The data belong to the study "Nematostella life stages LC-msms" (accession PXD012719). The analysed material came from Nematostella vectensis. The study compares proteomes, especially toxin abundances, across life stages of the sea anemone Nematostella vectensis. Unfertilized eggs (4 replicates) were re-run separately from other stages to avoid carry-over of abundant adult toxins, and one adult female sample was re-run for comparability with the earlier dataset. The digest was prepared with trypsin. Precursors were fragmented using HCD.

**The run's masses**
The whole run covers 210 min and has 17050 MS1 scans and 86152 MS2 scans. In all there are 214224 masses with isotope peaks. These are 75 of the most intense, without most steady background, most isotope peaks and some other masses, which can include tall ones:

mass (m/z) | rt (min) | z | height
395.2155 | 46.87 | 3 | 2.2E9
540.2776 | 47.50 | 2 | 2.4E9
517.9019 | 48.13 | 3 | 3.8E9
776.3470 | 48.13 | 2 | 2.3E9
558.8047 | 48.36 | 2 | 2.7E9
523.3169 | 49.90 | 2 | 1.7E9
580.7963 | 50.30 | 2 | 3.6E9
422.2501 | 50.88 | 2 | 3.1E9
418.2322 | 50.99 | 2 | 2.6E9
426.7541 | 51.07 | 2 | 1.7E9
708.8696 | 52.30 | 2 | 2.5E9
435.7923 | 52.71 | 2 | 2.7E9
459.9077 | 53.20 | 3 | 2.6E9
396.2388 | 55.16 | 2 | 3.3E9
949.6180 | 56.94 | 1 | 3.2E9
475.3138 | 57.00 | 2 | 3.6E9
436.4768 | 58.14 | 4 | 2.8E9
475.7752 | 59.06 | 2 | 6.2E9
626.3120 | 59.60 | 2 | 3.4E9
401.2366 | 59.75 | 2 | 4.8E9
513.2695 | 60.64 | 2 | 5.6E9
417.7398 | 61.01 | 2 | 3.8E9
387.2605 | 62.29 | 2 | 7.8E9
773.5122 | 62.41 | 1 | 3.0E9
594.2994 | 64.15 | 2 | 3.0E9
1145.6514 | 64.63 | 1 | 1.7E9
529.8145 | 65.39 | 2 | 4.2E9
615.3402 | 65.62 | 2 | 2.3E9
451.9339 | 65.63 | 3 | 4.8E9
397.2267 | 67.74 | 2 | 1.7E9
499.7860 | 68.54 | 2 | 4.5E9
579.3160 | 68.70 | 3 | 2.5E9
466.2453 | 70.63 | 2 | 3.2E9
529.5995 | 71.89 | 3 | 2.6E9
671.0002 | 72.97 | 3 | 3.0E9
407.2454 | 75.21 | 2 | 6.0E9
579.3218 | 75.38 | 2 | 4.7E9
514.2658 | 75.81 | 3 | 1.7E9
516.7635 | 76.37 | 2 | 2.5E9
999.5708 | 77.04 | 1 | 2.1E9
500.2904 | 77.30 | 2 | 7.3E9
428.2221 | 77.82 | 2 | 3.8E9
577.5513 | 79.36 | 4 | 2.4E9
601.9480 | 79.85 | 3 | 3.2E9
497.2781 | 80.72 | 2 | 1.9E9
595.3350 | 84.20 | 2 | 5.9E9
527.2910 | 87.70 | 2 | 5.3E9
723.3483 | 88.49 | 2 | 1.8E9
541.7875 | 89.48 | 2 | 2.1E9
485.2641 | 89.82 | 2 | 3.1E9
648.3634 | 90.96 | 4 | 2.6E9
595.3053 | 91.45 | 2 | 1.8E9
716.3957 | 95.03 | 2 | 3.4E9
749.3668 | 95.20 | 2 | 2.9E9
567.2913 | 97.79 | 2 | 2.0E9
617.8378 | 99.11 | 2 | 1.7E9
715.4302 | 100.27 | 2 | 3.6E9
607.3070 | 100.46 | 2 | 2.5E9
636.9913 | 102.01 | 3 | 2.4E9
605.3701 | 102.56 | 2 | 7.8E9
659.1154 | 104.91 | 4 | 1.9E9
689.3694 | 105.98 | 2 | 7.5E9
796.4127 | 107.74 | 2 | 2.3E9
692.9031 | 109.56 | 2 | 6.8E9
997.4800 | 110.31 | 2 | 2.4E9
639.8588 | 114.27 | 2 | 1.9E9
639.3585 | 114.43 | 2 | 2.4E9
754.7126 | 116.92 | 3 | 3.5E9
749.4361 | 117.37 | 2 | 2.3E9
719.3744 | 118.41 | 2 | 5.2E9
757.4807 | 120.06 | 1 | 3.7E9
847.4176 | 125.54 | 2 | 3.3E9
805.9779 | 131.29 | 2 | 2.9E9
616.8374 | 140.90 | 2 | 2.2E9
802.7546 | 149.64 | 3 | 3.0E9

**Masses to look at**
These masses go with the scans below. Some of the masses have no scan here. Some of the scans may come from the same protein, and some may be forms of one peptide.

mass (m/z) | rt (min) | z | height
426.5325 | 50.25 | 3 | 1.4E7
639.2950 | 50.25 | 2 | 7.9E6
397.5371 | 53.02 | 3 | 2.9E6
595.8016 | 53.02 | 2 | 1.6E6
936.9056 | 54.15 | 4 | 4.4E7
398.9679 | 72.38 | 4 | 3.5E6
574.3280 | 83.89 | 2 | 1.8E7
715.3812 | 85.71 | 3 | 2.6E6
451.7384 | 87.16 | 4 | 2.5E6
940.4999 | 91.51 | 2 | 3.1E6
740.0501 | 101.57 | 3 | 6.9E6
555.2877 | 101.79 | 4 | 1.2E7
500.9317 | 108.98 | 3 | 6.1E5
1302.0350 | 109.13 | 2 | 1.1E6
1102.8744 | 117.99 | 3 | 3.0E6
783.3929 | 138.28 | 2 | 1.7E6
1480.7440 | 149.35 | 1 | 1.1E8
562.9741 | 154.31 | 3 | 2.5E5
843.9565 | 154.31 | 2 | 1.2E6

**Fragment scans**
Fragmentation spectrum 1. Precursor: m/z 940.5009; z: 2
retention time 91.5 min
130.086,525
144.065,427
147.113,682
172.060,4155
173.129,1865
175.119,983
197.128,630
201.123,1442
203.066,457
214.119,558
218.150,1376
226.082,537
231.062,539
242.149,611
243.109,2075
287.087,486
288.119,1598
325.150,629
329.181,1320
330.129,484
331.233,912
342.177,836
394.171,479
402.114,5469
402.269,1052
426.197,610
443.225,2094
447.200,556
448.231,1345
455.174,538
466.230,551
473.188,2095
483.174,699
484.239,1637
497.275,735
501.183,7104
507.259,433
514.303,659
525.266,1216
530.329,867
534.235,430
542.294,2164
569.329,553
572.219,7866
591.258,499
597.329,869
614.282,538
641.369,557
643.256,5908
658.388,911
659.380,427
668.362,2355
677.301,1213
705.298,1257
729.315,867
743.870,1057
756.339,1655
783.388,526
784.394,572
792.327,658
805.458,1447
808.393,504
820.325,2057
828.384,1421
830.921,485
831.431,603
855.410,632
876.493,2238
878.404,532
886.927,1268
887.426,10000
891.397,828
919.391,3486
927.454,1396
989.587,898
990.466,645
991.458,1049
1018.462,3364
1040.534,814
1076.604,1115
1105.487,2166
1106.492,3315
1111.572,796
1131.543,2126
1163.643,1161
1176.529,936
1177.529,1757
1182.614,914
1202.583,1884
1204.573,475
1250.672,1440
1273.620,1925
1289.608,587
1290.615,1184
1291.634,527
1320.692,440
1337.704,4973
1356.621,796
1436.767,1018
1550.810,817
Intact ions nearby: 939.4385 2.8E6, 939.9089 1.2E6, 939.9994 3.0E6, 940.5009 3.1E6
Sequence: SLQNVSSSSLAFQQALAK at M+1 (confident)
Source protein: IMD domain-containing protein (NEMVEDRAFT_v1g210210, A7SCN5)
Explained peaks:
- y1-NH3, 130.086
- y1, 147.113
- a2, 173.129
- b2, 201.123
- y2, 218.150
- b3, 329.181
- y3, 331.233
- int. QNV, 342.177
- y4, 402.269
- b4-NH3, 426.197
- b4, 443.225
- b5-NH3, 525.266
- y5, 530.329
- b5, 542.294
- y6, 658.388
- y7, 805.458
- y16-NH3^2+, 831.431
- y8, 876.493
- y9, 989.587
- y10, 1076.604
- y11, 1163.643
- b12-NH3, 1204.573
- y12, 1250.672
- y13-NH3, 1320.692
- y13, 1337.704
- y14, 1436.767
- y15, 1550.810

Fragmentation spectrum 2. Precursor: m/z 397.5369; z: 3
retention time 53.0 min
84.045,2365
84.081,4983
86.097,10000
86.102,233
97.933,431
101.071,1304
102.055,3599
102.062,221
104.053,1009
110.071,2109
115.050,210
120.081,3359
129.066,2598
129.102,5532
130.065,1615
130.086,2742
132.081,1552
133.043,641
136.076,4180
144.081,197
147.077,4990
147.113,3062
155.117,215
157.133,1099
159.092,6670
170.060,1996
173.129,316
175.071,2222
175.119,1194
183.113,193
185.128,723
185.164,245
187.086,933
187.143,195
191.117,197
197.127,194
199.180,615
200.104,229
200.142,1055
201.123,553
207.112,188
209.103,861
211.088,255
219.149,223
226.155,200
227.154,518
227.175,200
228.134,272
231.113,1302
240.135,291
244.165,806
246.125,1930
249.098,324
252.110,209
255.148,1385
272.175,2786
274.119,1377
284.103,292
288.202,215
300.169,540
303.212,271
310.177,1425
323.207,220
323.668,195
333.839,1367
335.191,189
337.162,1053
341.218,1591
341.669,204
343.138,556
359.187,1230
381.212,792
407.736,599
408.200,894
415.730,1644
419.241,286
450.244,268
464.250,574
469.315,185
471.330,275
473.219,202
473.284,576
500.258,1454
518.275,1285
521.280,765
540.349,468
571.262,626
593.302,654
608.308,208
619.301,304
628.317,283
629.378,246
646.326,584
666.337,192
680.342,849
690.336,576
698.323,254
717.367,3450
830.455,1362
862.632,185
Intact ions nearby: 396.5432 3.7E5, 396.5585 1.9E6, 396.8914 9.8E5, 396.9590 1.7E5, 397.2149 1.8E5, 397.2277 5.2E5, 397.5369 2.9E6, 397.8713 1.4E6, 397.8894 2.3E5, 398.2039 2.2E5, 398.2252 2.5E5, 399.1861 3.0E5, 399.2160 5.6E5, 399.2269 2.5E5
Sequence: SSWLAQHAYK (confident)
Source protein: Trimethyllysine dioxygenase, mitochondrial (NEMVEDRAFT_v1g122521, A7SLB9)
Explained peaks:
- imm(Q-NH3), 84.045
- imm(K-NH3), 84.081
- imm(L/I), 86.097
- imm(Q), 101.071
- imm(H), 110.071
- y1-H2O, 129.102
- y1-NH3, 130.086
- imm(Y), 136.076
- a2, 147.077
- y1, 147.113
- int. LA-CO, 157.133
- imm(W), 159.092
- b2, 175.071
- int. LA, 185.128
- int. AQ, 200.104
- int. HA, 209.103
- int. SW-CO, 246.125
- int. WL-CO, 272.175
- int. SW, 274.119
- int. WL, 300.169
- y2, 310.177
- y5^2+, 323.668
- int. AQH, 337.162
- b3-H2O, 343.138
- y6^2+, 359.187
- y3, 381.212
- int. AQHA, 408.200
- y7^2+, 415.730
- int. LAQH, 450.244
- y8-NH3^2+, 500.258
- y4, 518.275
- y5, 646.326
- y6, 717.367
- y7, 830.455

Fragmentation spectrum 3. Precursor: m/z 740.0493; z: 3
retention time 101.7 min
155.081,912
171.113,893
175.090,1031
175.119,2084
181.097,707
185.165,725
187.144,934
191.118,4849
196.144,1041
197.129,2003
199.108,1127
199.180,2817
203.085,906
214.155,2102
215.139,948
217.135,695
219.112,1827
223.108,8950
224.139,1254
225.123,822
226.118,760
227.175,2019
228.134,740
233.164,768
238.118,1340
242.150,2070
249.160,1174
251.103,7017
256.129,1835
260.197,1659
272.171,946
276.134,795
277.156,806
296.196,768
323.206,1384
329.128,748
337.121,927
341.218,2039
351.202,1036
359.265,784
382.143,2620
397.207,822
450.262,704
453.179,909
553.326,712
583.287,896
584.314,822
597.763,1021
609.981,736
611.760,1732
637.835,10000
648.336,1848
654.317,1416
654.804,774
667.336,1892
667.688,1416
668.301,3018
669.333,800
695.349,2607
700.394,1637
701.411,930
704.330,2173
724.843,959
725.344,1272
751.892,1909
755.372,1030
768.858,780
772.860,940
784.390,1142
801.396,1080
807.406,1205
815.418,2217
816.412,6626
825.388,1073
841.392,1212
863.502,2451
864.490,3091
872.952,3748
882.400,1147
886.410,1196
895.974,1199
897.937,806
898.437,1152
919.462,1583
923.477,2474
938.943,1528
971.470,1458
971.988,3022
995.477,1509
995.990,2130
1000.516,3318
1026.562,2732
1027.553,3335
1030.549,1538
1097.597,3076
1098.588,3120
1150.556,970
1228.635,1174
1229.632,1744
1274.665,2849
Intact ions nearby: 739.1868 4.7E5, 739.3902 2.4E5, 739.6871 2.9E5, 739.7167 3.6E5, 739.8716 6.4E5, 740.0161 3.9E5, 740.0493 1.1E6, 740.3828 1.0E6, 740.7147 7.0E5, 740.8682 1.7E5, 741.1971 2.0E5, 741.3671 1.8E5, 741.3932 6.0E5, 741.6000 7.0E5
Sequence: AFGPTIELDPFSKDFHQIR (confident)
Source protein: Trimethyllysine dioxygenase, mitochondrial (NEMVEDRAFT_v1g122521, A7SLB9)
Explained peaks:
- y1, 175.119
- a2, 191.118
- b2, 219.112
- int. GPT-H2O, 238.118
- int. GPT, 256.129
- b3, 276.134
- y4, 553.326
- y10^2+, 637.835
- y16^3+, 648.336
- y11^2+, 695.349
- y5, 700.394
- y12^2+, 751.892
- y13-H2O^2+, 807.406
- y6, 815.418
- y13^2+, 816.412
- y14^2+, 872.952
- y15^2+, 923.477
- y17^2+, 1000.516
- y8, 1030.549
- y10, 1274.665

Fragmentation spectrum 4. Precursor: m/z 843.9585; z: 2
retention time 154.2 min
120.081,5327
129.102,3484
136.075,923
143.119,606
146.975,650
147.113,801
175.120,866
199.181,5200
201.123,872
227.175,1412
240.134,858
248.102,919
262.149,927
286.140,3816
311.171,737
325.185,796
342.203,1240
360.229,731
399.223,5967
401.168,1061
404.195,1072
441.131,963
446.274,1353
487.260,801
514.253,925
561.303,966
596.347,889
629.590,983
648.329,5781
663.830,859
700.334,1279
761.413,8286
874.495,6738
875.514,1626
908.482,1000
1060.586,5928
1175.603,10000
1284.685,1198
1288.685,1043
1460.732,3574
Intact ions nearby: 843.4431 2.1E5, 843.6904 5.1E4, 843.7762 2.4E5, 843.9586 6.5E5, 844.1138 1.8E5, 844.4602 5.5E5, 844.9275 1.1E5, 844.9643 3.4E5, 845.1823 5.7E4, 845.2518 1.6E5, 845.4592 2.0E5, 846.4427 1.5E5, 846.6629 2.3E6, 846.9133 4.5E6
Sequence: LLDGIDWIISDIASR (confident)
Source protein: ADP-ribosylation factor-like protein 2 (NEMVEDRAFT_v1g131042, A7STE6)
Explained peaks:
- y1, 175.120
- a2, 199.181
- int. IS, 201.123
- b2, 227.175
- y2, 262.149
- int. LDG, 286.140
- b3, 342.203
- b4, 399.223
- int. DGID, 401.168
- y4, 446.274
- y5, 561.303
- y6, 648.329
- y7, 761.413
- y8, 874.495
- b8-H2O, 908.482
- y9, 1060.586
- y10, 1175.603
- y11, 1288.685
- y13, 1460.732

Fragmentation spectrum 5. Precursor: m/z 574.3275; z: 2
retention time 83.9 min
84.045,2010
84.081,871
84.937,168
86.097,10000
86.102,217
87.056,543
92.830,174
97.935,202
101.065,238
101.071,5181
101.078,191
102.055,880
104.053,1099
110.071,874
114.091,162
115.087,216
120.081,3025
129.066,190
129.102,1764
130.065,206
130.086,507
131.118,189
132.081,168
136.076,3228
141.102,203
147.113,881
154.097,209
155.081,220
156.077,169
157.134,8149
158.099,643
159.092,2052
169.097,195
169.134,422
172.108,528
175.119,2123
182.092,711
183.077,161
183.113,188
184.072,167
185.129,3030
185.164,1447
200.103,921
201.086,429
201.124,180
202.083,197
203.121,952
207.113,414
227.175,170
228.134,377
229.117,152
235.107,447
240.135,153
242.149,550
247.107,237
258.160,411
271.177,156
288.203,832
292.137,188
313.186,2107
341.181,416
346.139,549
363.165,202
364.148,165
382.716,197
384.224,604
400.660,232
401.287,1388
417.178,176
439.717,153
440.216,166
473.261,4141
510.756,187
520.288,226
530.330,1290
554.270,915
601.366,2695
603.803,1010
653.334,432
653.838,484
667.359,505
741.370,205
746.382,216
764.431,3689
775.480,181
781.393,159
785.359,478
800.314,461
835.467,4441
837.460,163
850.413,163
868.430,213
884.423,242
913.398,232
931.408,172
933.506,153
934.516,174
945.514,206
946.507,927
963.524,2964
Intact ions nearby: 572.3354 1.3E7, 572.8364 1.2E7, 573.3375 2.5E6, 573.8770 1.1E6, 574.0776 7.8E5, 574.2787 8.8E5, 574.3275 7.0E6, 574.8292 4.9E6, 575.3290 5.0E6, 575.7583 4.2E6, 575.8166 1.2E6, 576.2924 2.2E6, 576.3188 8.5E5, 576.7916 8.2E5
Sequence: AIQAYAEILR (confident)
Source protein: Trimethyllysine dioxygenase, mitochondrial (NEMVEDRAFT_v1g122521, A7SLB9)
Explained peaks:
- imm(E-H2O), 84.045
- imm(L/I), 86.097
- imm(Q), 101.071
- imm(E), 102.055
- imm(Y), 136.076
- a2, 157.134
- int. QA-CO, 172.108
- y1, 175.119
- int. AE-H2O, 183.077
- b2, 185.129
- int. QA, 200.103
- int. AE, 201.086
- int. AY-CO, 207.113
- int. IL, 227.175
- int. AY, 235.107
- int. IQ, 242.149
- y2-NH3, 271.177
- y2, 288.203
- b3, 313.186
- int. YAE-H2O, 346.139
- int. QAY, 363.165
- int. YAE, 364.148
- y6^2+, 382.716
- b4, 384.224
- y3, 401.287
- y8-H2O^2+, 473.261
- y4, 530.330
- y5, 601.366
- y6, 764.431
- y7, 835.467
- y8-H2O, 945.514
- y8-NH3, 946.507
- y8, 963.524

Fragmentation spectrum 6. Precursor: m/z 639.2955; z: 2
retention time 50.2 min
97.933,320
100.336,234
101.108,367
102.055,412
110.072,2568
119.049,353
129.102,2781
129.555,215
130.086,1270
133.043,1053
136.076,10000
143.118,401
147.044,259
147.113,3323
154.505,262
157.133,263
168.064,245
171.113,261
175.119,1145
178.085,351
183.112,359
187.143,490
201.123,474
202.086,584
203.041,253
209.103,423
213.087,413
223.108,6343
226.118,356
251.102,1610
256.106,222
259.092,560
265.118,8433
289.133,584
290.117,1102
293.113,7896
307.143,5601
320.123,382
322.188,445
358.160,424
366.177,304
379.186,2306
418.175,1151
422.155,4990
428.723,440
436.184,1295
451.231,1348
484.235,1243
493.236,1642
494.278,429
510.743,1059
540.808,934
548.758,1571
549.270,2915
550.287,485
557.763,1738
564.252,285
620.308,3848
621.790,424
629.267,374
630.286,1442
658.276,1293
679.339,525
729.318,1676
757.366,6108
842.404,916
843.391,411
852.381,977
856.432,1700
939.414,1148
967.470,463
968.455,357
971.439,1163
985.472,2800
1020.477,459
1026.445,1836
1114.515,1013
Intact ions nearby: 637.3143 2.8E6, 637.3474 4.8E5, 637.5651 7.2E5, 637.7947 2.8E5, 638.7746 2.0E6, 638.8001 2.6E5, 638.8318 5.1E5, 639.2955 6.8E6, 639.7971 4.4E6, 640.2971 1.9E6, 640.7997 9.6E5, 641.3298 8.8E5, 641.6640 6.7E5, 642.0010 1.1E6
Sequence: YEEVHALEC[Carbamidomethyl]K (confident)
Source protein: Nucleosome assembly protein 1-like 1 (NEMVEDRAFT_v1g236778, A7RZK7)
Explained peaks:
- imm(K), 101.108
- imm(E), 102.055
- imm(H), 110.072
- y1-H2O, 129.102
- y1-NH3, 130.086
- imm(C(cam)), 133.043
- imm(Y), 136.076
- y1, 147.113
- int. HA, 209.103
- int. EE, 259.092
- a2, 265.118
- y2-H2O, 289.133
- y2-NH3, 290.117
- b2, 293.113
- y2, 307.143
- int. HAL, 322.188
- int. EEV, 358.160
- int. EVH, 366.177
- y6^2+, 379.186
- y3-H2O, 418.175
- b3, 422.155
- y7^2+, 428.723
- y3, 436.184
- int. HALE, 451.231
- y8-H2O^2+, 484.235
- y8^2+, 493.236
- y9-H2O^2+, 548.758
- y4, 549.270
- y9^2+, 557.763
- y5, 620.308
- precursor-H2O^2+, 630.286
- b5, 658.276
- b6, 729.318
- y6, 757.366
- b7, 842.404
- y7, 856.432
- y8-H2O, 967.470
- y8-NH3, 968.455
- b8, 971.439
- y8, 985.472
- y9, 1114.515

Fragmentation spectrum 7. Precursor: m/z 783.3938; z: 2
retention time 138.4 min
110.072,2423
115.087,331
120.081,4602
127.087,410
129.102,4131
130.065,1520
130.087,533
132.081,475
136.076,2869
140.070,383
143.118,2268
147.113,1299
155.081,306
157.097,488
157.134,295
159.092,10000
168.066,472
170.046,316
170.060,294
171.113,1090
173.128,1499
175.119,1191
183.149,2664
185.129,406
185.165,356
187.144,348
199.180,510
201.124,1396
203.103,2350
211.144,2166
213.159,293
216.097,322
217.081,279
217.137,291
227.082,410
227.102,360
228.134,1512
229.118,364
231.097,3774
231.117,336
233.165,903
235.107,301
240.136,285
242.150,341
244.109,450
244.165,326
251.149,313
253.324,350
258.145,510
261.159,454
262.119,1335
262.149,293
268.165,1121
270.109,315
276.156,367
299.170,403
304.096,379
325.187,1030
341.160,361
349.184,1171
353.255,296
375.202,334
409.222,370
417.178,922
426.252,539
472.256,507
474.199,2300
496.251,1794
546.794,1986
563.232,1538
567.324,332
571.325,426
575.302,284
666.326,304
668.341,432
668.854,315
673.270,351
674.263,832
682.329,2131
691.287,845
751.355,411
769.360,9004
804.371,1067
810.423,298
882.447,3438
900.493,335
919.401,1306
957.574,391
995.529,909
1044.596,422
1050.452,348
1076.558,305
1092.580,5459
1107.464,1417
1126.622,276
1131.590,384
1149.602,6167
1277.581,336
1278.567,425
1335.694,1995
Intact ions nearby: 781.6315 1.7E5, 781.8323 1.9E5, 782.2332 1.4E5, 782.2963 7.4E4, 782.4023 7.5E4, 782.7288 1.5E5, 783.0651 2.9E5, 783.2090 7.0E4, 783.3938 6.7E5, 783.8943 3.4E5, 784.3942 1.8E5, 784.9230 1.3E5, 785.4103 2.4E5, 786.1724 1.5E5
Sequence: TEWGPLISWFSSR (confident)
Source protein: ATP synthase mitochondrial F1 complex assembly factor 2 (NEMVEDRAFT_v1g114659, A7SDZ9)
Explained peaks:
- imm(F), 120.081
- int. GP-CO, 127.087
- int. GP, 155.081
- imm(W), 159.092
- int. IS-CO, 173.128
- y1, 175.119
- int. PL-CO, 183.149
- int. IS, 201.124
- a2, 203.103
- int. PL, 211.144
- b2, 231.097
- int. FS, 235.107
- int. WG, 244.109
- y2, 262.149
- int. GPL, 268.165
- int. WGP, 341.160
- y3, 349.184
- b3, 417.178
- b4, 474.199
- y4, 496.251
- y9^2+, 546.794
- y10^2+, 575.302
- b6-H2O, 666.326
- y11^2+, 668.341
- y5, 682.329
- y6-H2O, 751.355
- y6, 769.360
- y7, 882.447
- y8, 995.529
- y9, 1092.580
- y10-H2O, 1131.590
- y10, 1149.602
- y11, 1335.694

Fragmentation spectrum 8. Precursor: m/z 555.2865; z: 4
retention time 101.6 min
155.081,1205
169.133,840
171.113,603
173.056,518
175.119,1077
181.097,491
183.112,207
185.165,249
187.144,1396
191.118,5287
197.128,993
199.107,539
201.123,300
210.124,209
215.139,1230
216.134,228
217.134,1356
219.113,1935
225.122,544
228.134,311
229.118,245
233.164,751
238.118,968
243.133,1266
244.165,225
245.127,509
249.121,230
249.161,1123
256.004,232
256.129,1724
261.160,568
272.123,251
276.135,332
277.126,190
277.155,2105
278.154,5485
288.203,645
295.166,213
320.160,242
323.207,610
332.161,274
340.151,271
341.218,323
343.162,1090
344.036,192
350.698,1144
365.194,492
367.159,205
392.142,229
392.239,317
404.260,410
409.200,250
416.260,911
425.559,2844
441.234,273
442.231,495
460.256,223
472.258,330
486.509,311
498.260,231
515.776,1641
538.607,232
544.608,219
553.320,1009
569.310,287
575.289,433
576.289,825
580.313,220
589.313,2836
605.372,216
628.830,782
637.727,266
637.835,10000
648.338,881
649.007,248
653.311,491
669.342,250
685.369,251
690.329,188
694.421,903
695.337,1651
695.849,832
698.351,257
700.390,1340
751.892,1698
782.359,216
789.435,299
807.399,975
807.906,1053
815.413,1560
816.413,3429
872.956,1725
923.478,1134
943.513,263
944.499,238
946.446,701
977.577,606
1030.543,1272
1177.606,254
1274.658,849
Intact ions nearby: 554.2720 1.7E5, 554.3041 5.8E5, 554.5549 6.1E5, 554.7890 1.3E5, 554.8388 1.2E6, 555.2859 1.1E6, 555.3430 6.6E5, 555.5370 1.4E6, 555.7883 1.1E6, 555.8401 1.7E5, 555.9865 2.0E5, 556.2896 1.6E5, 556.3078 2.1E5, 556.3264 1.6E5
Same neutral mass as scan 3, in a different charge state and at about the same time. The peaks in common include that scan's y8, y10, y10^2+, y12^2+, y13^2+, y14^2+, y15^2+ and y16^3+.
Sequence: AFGPTIELDPFSKDFHQIR (confident)
Source protein: Trimethyllysine dioxygenase, mitochondrial (NEMVEDRAFT_v1g122521, A7SLB9)
Explained peaks:
- int. GP, 155.081
- int. PT-CO, 171.113
- y1, 175.119
- int. PT-H2O, 181.097
- int. TI-CO, 187.144
- a2, 191.118
- int. TI-H2O, 197.128
- int. PT, 199.107
- int. LD-CO, 201.123
- int. TI, 215.139
- int. SK, 216.134
- int. PF-CO, 217.134
- b2, 219.113
- int. IE-H2O, 225.122
- int. LD, 229.118
- int. GPT-H2O, 238.118
- int. IE, 243.133
- int. PF, 245.127
- int. GPT, 256.129
- b3, 276.135
- y2, 288.203
- int. PFS, 332.161
- y5^2+, 350.698
- y3, 416.260
- y10^3+, 425.559
- int. PTIE, 441.234
- int. PFSK, 460.256
- y7^2+, 472.258
- y16^4+, 486.509
- y8^2+, 515.776
- y13^3+, 544.608
- y4, 553.320
- b6-H2O, 569.310
- y9^2+, 589.313
- y10-H2O^2+, 628.830
- y10^2+, 637.835
- y16^3+, 648.338
- int. PTIELD, 669.342
- b7-H2O, 698.351
- y5, 700.390
- y12^2+, 751.892
- y13-NH3^2+, 807.906
- y6, 815.413
- y13^2+, 816.413
- y14^2+, 872.956
- y15^2+, 923.478
- y7, 943.513
- y8, 1030.543
- y9, 1177.606
- y10, 1274.658

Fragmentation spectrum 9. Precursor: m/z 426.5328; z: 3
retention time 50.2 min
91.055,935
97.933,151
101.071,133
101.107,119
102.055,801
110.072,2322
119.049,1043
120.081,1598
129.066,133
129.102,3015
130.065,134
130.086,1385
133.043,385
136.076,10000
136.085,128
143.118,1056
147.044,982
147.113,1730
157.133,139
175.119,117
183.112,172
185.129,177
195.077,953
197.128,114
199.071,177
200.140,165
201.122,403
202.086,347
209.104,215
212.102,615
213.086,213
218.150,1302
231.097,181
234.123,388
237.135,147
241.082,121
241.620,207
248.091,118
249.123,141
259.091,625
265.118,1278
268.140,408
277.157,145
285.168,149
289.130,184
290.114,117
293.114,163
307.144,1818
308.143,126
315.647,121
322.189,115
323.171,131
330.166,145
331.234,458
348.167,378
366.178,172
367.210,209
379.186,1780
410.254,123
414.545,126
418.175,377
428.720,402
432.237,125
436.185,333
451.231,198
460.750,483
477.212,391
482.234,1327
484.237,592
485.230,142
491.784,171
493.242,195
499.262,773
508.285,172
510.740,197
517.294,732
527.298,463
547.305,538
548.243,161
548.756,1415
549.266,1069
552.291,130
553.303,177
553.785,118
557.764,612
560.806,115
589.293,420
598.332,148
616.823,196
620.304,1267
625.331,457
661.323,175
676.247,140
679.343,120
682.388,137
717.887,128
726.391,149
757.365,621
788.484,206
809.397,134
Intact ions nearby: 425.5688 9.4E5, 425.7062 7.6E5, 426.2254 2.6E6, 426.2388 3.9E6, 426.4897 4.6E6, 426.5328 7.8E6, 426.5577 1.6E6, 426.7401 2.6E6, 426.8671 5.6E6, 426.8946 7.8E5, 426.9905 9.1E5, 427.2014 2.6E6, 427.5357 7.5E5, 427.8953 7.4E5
Same neutral mass as scan 6, in a different charge state and at about the same time. Shared peaks include that scan's y3, y4, y5, y6, y6^2+, y7^2+, y8^2+ and y9^2+.
Sequence: YEEVHALEC[Carbamidomethyl]K (confident)
Source protein: Nucleosome assembly protein 1-like 1 (NEMVEDRAFT_v1g236778, A7RZK7)
Explained peaks:
- imm(K), 101.107
- imm(E), 102.055
- imm(H), 110.072
- y1-H2O, 129.102
- y1-NH3, 130.086
- imm(C(cam)), 133.043
- imm(Y), 136.076
- y1, 147.113
- int. AL-CO, 157.133
- int. AL, 185.129
- int. HA, 209.104
- int. EE-CO, 231.097
- int. VH, 237.135
- int. EE-H2O, 241.082
- int. EE, 259.091
- a2, 265.118
- y2-H2O, 289.130
- y2-NH3, 290.114
- b2, 293.114
- y2, 307.144
- int. HAL, 322.189
- int. EVH-H2O, 348.167
- int. EVH, 366.178
- y6^2+, 379.186
- y3-H2O, 418.175
- y7^2+, 428.720
- y3, 436.185
- int. HALE, 451.231
- y8-H2O^2+, 484.237
- y8^2+, 493.242
- y9-H2O^2+, 548.756
- y4, 549.266
- y9^2+, 557.764
- y5, 620.304
- y6, 757.365

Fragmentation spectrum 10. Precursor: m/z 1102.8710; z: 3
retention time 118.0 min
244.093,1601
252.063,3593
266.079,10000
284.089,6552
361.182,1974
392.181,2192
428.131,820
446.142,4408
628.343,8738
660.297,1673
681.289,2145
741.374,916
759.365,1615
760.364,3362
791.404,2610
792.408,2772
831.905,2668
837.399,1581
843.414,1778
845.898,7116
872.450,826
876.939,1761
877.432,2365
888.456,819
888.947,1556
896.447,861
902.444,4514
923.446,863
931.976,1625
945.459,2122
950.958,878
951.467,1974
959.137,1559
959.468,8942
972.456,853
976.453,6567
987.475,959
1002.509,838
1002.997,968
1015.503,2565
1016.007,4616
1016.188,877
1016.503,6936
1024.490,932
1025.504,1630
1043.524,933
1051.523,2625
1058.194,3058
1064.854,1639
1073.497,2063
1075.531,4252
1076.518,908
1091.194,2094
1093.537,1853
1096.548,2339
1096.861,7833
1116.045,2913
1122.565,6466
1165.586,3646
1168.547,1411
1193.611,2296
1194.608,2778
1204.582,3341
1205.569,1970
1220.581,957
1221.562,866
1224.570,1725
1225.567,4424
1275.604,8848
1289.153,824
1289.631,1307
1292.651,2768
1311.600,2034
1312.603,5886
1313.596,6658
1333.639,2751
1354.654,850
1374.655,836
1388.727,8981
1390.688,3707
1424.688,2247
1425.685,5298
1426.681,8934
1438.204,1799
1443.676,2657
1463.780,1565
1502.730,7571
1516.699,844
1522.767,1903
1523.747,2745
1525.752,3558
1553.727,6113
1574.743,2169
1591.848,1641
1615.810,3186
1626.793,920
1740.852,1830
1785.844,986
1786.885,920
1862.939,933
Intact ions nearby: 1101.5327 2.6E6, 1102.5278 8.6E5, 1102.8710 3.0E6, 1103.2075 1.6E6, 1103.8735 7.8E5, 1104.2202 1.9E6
Sequence: IDDEEKIETEQLPEDTKGIPEFWLTAMK at M+1 (possible)
Source protein: Nucleosome assembly protein 1-like 1 (NEMVEDRAFT_v1g236778, A7RZK7), if the peptide is right
Explained peaks:
- b7, 843.414
- y16-NH3^2+, 923.446
- y16^2+, 931.976
- b8, 972.456
- y8, 1025.504
- y18-H2O^2+, 1043.524
- y27^3+, 1064.854
- b9, 1073.497
- precursor-H2O^3+, 1096.548
- precursor-NH3^3+, 1096.861
- y9, 1122.565
- b21^2+, 1205.569
- y11, 1292.651
- b11-H2O, 1312.603
- b11-NH3, 1313.596
- b12-H2O, 1425.685
- b12-NH3, 1426.681
- b12, 1443.676
- y16, 1862.939

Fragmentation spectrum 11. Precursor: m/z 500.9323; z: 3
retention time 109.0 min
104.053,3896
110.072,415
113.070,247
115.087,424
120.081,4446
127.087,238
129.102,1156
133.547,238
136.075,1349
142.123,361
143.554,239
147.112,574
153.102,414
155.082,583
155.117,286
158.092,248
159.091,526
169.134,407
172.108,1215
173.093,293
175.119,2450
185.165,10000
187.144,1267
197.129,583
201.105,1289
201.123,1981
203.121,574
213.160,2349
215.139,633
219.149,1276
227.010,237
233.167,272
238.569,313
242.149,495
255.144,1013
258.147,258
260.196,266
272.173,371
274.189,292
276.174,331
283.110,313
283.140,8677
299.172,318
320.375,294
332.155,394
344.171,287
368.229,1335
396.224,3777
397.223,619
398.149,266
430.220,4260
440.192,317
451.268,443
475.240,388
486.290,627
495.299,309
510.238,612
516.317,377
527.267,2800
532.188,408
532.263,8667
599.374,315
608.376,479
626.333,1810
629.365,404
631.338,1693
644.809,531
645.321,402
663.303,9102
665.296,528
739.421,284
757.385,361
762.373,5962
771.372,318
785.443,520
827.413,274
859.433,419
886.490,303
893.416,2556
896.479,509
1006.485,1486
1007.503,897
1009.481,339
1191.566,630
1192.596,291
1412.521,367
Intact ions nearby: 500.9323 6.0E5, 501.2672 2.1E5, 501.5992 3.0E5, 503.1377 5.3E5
Sequence: LVPGQLMVMGNWR (confident)
Source protein: Trimethyllysine dioxygenase, mitochondrial (NEMVEDRAFT_v1g122521, A7SLB9)
Explained peaks:
- imm(M), 104.053
- int. PG-CO, 127.087
- int. PG, 155.082
- y1-NH3, 158.092
- imm(W), 159.091
- int. VP-CO, 169.134
- y1, 175.119
- a2, 185.165
- int. VP, 197.129
- b2, 213.160
- int. QL, 242.149
- int. PGQ, 283.140
- int. GQL, 299.172
- y5^2+, 332.155
- y2-NH3, 344.171
- int. PGQL, 396.224
- y3, 475.240
- b5, 495.299
- int. PGQLM, 527.267
- y4, 532.263
- b6, 608.376
- int. PGQLMV, 626.333
- y11^2+, 644.809
- y5, 663.303
- b7, 739.421
- y6, 762.373
- y7, 893.416
- y8, 1006.485
- y10, 1191.566

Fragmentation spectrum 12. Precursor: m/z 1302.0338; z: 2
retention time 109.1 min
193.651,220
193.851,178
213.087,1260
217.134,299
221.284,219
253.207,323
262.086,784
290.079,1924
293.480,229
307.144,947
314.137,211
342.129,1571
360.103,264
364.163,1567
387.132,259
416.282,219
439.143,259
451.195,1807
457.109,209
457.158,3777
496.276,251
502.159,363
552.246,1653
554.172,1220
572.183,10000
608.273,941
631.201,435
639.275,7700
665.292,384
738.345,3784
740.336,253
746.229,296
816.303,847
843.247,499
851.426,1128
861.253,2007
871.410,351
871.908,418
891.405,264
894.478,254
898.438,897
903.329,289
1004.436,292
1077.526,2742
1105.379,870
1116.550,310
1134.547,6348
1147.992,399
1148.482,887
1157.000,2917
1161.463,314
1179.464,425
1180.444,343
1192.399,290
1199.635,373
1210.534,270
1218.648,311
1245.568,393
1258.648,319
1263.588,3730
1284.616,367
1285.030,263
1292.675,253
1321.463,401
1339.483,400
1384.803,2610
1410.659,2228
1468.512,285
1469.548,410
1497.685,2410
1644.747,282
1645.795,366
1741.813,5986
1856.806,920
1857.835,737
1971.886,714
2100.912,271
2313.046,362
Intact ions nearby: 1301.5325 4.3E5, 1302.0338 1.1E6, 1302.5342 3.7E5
Sequence: C[Carbamidomethyl]EPDEDDPFSFEGPEIVSTSGC[Carbamidomethyl]K at M+1 (confident)
Source protein: Nucleosome assembly protein 1-like 1 (NEMVEDRAFT_v1g236778, A7RZK7)
Explained peaks:
- int. PD, 213.087
- a2, 262.086
- b2, 290.079
- y2, 307.144
- int. EPD, 342.129
- int. DED, 360.103
- y3, 364.163
- b3, 387.132
- y4, 451.195
- int. PDED, 457.158
- b4, 502.159
- y5, 552.246
- int. PDEDD, 572.183
- int. PFSFE, 608.273
- b5, 631.201
- y6, 639.275
- int. PFSFEG, 665.292
- y7, 738.345
- y14-H2O^2+, 740.336
- b6, 746.229
- b7-H2O, 843.247
- y8, 851.426
- b7, 861.253
- y16^2+, 871.410
- y16^2+ M+1, 871.908
- y10, 1077.526
- b9, 1105.379
- y11-H2O, 1116.550
- y11, 1134.547
- y21-H2O^2+, 1147.992
- y21-NH3^2+, 1148.482
- y21^2+, 1157.000
- b10, 1192.399
- y12-H2O, 1245.568
- y12, 1263.588
- b11-H2O, 1321.463
- b11, 1339.483
- y13, 1410.659
- b12, 1468.512
- y14, 1497.685
- y15, 1644.747
- y16, 1741.813
- y17, 1856.806
- y18, 1971.886
- y19, 2100.912

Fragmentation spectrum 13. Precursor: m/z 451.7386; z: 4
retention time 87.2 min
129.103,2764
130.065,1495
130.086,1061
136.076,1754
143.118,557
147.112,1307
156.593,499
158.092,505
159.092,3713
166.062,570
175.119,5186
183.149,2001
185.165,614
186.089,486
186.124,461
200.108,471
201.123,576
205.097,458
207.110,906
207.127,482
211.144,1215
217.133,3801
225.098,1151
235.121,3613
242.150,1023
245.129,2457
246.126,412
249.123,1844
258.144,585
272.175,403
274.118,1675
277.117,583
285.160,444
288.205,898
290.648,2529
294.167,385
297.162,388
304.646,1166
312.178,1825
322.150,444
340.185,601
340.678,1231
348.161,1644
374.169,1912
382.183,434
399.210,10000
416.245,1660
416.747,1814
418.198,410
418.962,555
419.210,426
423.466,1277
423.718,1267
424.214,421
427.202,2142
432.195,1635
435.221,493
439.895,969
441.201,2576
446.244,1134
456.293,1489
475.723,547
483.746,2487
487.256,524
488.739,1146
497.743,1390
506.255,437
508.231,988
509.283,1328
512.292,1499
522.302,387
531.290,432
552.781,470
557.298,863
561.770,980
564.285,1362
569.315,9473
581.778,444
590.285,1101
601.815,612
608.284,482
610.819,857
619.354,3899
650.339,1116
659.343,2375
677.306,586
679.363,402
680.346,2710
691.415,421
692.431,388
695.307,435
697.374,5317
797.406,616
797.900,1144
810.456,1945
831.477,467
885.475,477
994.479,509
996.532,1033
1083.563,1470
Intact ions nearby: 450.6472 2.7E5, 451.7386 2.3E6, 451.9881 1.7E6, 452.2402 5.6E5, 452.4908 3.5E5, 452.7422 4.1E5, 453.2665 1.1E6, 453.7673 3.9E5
Sequence: LPFEPHSWIQGLSHR (confident)
Source protein: Calcium load-activated calcium channel (NEMVEDRAFT_v1g179997, A7RN03)
Explained peaks:
- y2^2+, 156.593
- y1-NH3, 158.092
- imm(W), 159.092
- y1, 175.119
- a2, 183.149
- y3^2+, 200.108
- int. LS, 201.123
- b2, 211.144
- int. PF-CO, 217.133
- int. HS, 225.098
- int. PH, 235.121
- int. IQ, 242.150
- int. PF, 245.129
- int. FE-CO, 249.123
- int. GLS, 258.144
- int. SW, 274.118
- int. FE, 277.117
- y5^2+, 285.160
- y2-H2O, 294.167
- y2, 312.178
- int. PHS, 322.150
- y6-H2O^2+, 340.185
- y6-NH3^2+, 340.678
- int. PFE, 374.169
- y3-NH3, 382.183
- y3, 399.210
- y14^4+, 423.466
- y14^4+ M+1, 423.718
- y11^3+, 439.895
- b4, 487.256
- b8-H2O^2+, 488.739
- b8^2+, 497.743
- int. PHSW, 508.231
- y4, 512.292
- y14^3+, 564.285
- y5, 569.315
- y10-H2O^2+, 601.815
- int. PFEPH, 608.284
- y10^2+, 610.819
- y11-H2O^2+, 650.339
- y11^2+, 659.343
- y6-H2O, 679.363
- y6-NH3, 680.346
- y6, 697.374
- y13^2+, 797.406
- y7, 810.456
- b8, 994.479
- y8, 996.532
- y9, 1083.563

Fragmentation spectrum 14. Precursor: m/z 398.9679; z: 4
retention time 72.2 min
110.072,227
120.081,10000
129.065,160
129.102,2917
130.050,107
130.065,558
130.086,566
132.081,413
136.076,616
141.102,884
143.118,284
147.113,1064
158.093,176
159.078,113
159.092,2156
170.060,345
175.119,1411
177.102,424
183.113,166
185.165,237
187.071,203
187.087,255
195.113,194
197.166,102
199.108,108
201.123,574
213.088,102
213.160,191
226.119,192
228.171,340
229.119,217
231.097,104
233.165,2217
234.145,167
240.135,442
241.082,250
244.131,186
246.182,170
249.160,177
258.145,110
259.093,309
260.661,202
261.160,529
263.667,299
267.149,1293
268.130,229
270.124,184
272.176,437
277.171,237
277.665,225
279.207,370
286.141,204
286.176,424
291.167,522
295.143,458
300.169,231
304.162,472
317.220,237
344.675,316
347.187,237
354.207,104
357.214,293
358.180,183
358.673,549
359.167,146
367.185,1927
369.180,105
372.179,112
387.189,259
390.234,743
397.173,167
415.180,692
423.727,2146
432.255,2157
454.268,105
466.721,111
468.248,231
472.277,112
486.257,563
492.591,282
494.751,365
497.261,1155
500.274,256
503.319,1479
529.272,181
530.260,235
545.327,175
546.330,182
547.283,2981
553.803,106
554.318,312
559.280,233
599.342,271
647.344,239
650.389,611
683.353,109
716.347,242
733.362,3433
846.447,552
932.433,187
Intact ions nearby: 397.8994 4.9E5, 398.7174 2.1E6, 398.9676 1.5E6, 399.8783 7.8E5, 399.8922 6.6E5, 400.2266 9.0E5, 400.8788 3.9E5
Sequence: VKEELFLWDKER at M+1 (confident)
Source protein: Trimethyllysine dioxygenase, mitochondrial (NEMVEDRAFT_v1g122521, A7SLB9)
Explained peaks:
- imm(F), 120.081
- y1-NH3, 158.093
- imm(W), 159.092
- y1, 175.119
- b2, 228.171
- int. EE-CO, 231.097
- int. LF-CO, 233.165
- int. KE-H2O, 240.135
- int. EE-H2O, 241.082
- int. DK, 244.131
- int. KE, 258.145
- int. EE, 259.093
- int. LF, 261.160
- int. LW-CO, 272.176
- b5-H2O^2+, 291.167
- int. LW, 300.169
- y2, 304.162
- b3, 357.214
- y5-H2O^2+, 358.180
- y5-NH3^2+, 358.673
- y5^2+, 367.185
- int. EEL, 372.179
- int. KEE, 387.189
- y6^2+, 423.727
- y3, 432.255
- b4-H2O, 468.248
- b4, 486.257
- y7^2+, 497.261
- int. KEEL, 500.274
- y4-H2O, 529.272
- y4-NH3, 530.260
- y4, 547.283
- y8^2+, 553.803
- b5, 599.342
- y5, 733.362
- y6, 846.447

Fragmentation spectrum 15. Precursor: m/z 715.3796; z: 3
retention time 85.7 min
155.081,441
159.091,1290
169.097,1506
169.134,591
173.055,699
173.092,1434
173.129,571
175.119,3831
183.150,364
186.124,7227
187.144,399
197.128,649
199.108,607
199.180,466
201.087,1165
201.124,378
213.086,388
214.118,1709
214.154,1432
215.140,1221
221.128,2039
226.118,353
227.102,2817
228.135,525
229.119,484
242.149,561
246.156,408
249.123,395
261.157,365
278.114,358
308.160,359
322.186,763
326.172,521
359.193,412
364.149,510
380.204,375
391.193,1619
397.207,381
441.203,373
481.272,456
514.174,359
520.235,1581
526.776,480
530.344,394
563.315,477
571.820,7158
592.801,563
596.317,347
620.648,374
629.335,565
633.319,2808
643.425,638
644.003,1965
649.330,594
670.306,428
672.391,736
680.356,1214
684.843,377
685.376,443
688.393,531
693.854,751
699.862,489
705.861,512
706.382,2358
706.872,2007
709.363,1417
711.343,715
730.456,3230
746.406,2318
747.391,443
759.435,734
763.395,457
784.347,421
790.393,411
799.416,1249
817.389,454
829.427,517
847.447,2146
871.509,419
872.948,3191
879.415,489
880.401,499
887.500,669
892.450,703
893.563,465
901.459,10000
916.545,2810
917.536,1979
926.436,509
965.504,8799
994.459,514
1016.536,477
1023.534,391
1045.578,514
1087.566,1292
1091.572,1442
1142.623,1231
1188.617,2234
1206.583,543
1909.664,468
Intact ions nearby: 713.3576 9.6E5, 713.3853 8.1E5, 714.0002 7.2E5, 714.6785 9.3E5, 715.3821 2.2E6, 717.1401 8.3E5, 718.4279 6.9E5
Sequence: no confident match

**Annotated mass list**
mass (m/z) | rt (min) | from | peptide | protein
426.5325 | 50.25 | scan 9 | YEEVHALEC[Carbamidomethyl]K | Nucleosome assembly protein 1-like 1 (A7RZK7)
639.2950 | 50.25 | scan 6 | YEEVHALEC[Carbamidomethyl]K | Nucleosome assembly protein 1-like 1 (A7RZK7)
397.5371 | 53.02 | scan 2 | SSWLAQHAYK | Trimethyllysine dioxygenase, mitochondrial (A7SLB9)
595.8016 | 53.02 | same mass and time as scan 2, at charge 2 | SSWLAQHAYK | Trimethyllysine dioxygenase, mitochondrial (A7SLB9)
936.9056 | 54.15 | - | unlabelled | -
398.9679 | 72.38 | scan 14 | VKEELFLWDKER at M+1 | Trimethyllysine dioxygenase, mitochondrial (A7SLB9)
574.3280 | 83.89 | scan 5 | AIQAYAEILR | Trimethyllysine dioxygenase, mitochondrial (A7SLB9)
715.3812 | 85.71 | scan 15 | unlabelled | -
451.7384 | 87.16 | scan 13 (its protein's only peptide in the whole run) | LPFEPHSWIQGLSHR | Calcium load-activated calcium channel (A7RN03) (rests on one peptide)
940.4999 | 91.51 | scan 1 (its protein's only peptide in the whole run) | SLQNVSSSSLAFQQALAK at M+1 | IMD domain-containing protein (A7SCN5) (rests on one peptide)
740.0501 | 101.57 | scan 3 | AFGPTIELDPFSKDFHQIR | Trimethyllysine dioxygenase, mitochondrial (A7SLB9)
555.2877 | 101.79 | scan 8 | AFGPTIELDPFSKDFHQIR | Trimethyllysine dioxygenase, mitochondrial (A7SLB9)
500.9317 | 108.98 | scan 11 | LVPGQLMVMGNWR | Trimethyllysine dioxygenase, mitochondrial (A7SLB9)
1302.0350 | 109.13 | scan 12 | C[Carbamidomethyl]EPDEDDPFSFEGPEIVSTSGC[Carbamidomethyl]K at M+1 | Nucleosome assembly protein 1-like 1 (A7RZK7)
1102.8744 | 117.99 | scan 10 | IDDEEKIETEQLPEDTKGIPEFWLTAMK at M+1 (uncertain) | Nucleosome assembly protein 1-like 1 (A7RZK7), if the peptide is right
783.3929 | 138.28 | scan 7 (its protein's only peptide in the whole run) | TEWGPLISWFSSR | ATP synthase mitochondrial F1 complex assembly factor 2 (A7SDZ9) (rests on one peptide)
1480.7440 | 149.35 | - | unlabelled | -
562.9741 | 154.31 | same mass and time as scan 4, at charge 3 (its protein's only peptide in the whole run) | LLDGIDWIISDIASR | ADP-ribosylation factor-like protein 2 (A7STE6) (rests on one peptide)
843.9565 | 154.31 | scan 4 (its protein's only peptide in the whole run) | LLDGIDWIISDIASR | ADP-ribosylation factor-like protein 2 (A7STE6) (rests on one peptide)

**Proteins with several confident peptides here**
- Scans 2, 3, 5, 8, 11 and 14: 5 peptides of Trimethyllysine dioxygenase, mitochondrial (NEMVEDRAFT_v1g122521, A7SLB9). These scans cover residues 60-69, 76-87, 243-261, 284-293 and 303-315 of its 337 residues.
- Scans 6, 9 and 12: 2 peptides of Nucleosome assembly protein 1-like 1 (NEMVEDRAFT_v1g236778, A7RZK7). These scans cover residues 85-94 and 255-277 of its 412 residues. Scan 10 may belong here too.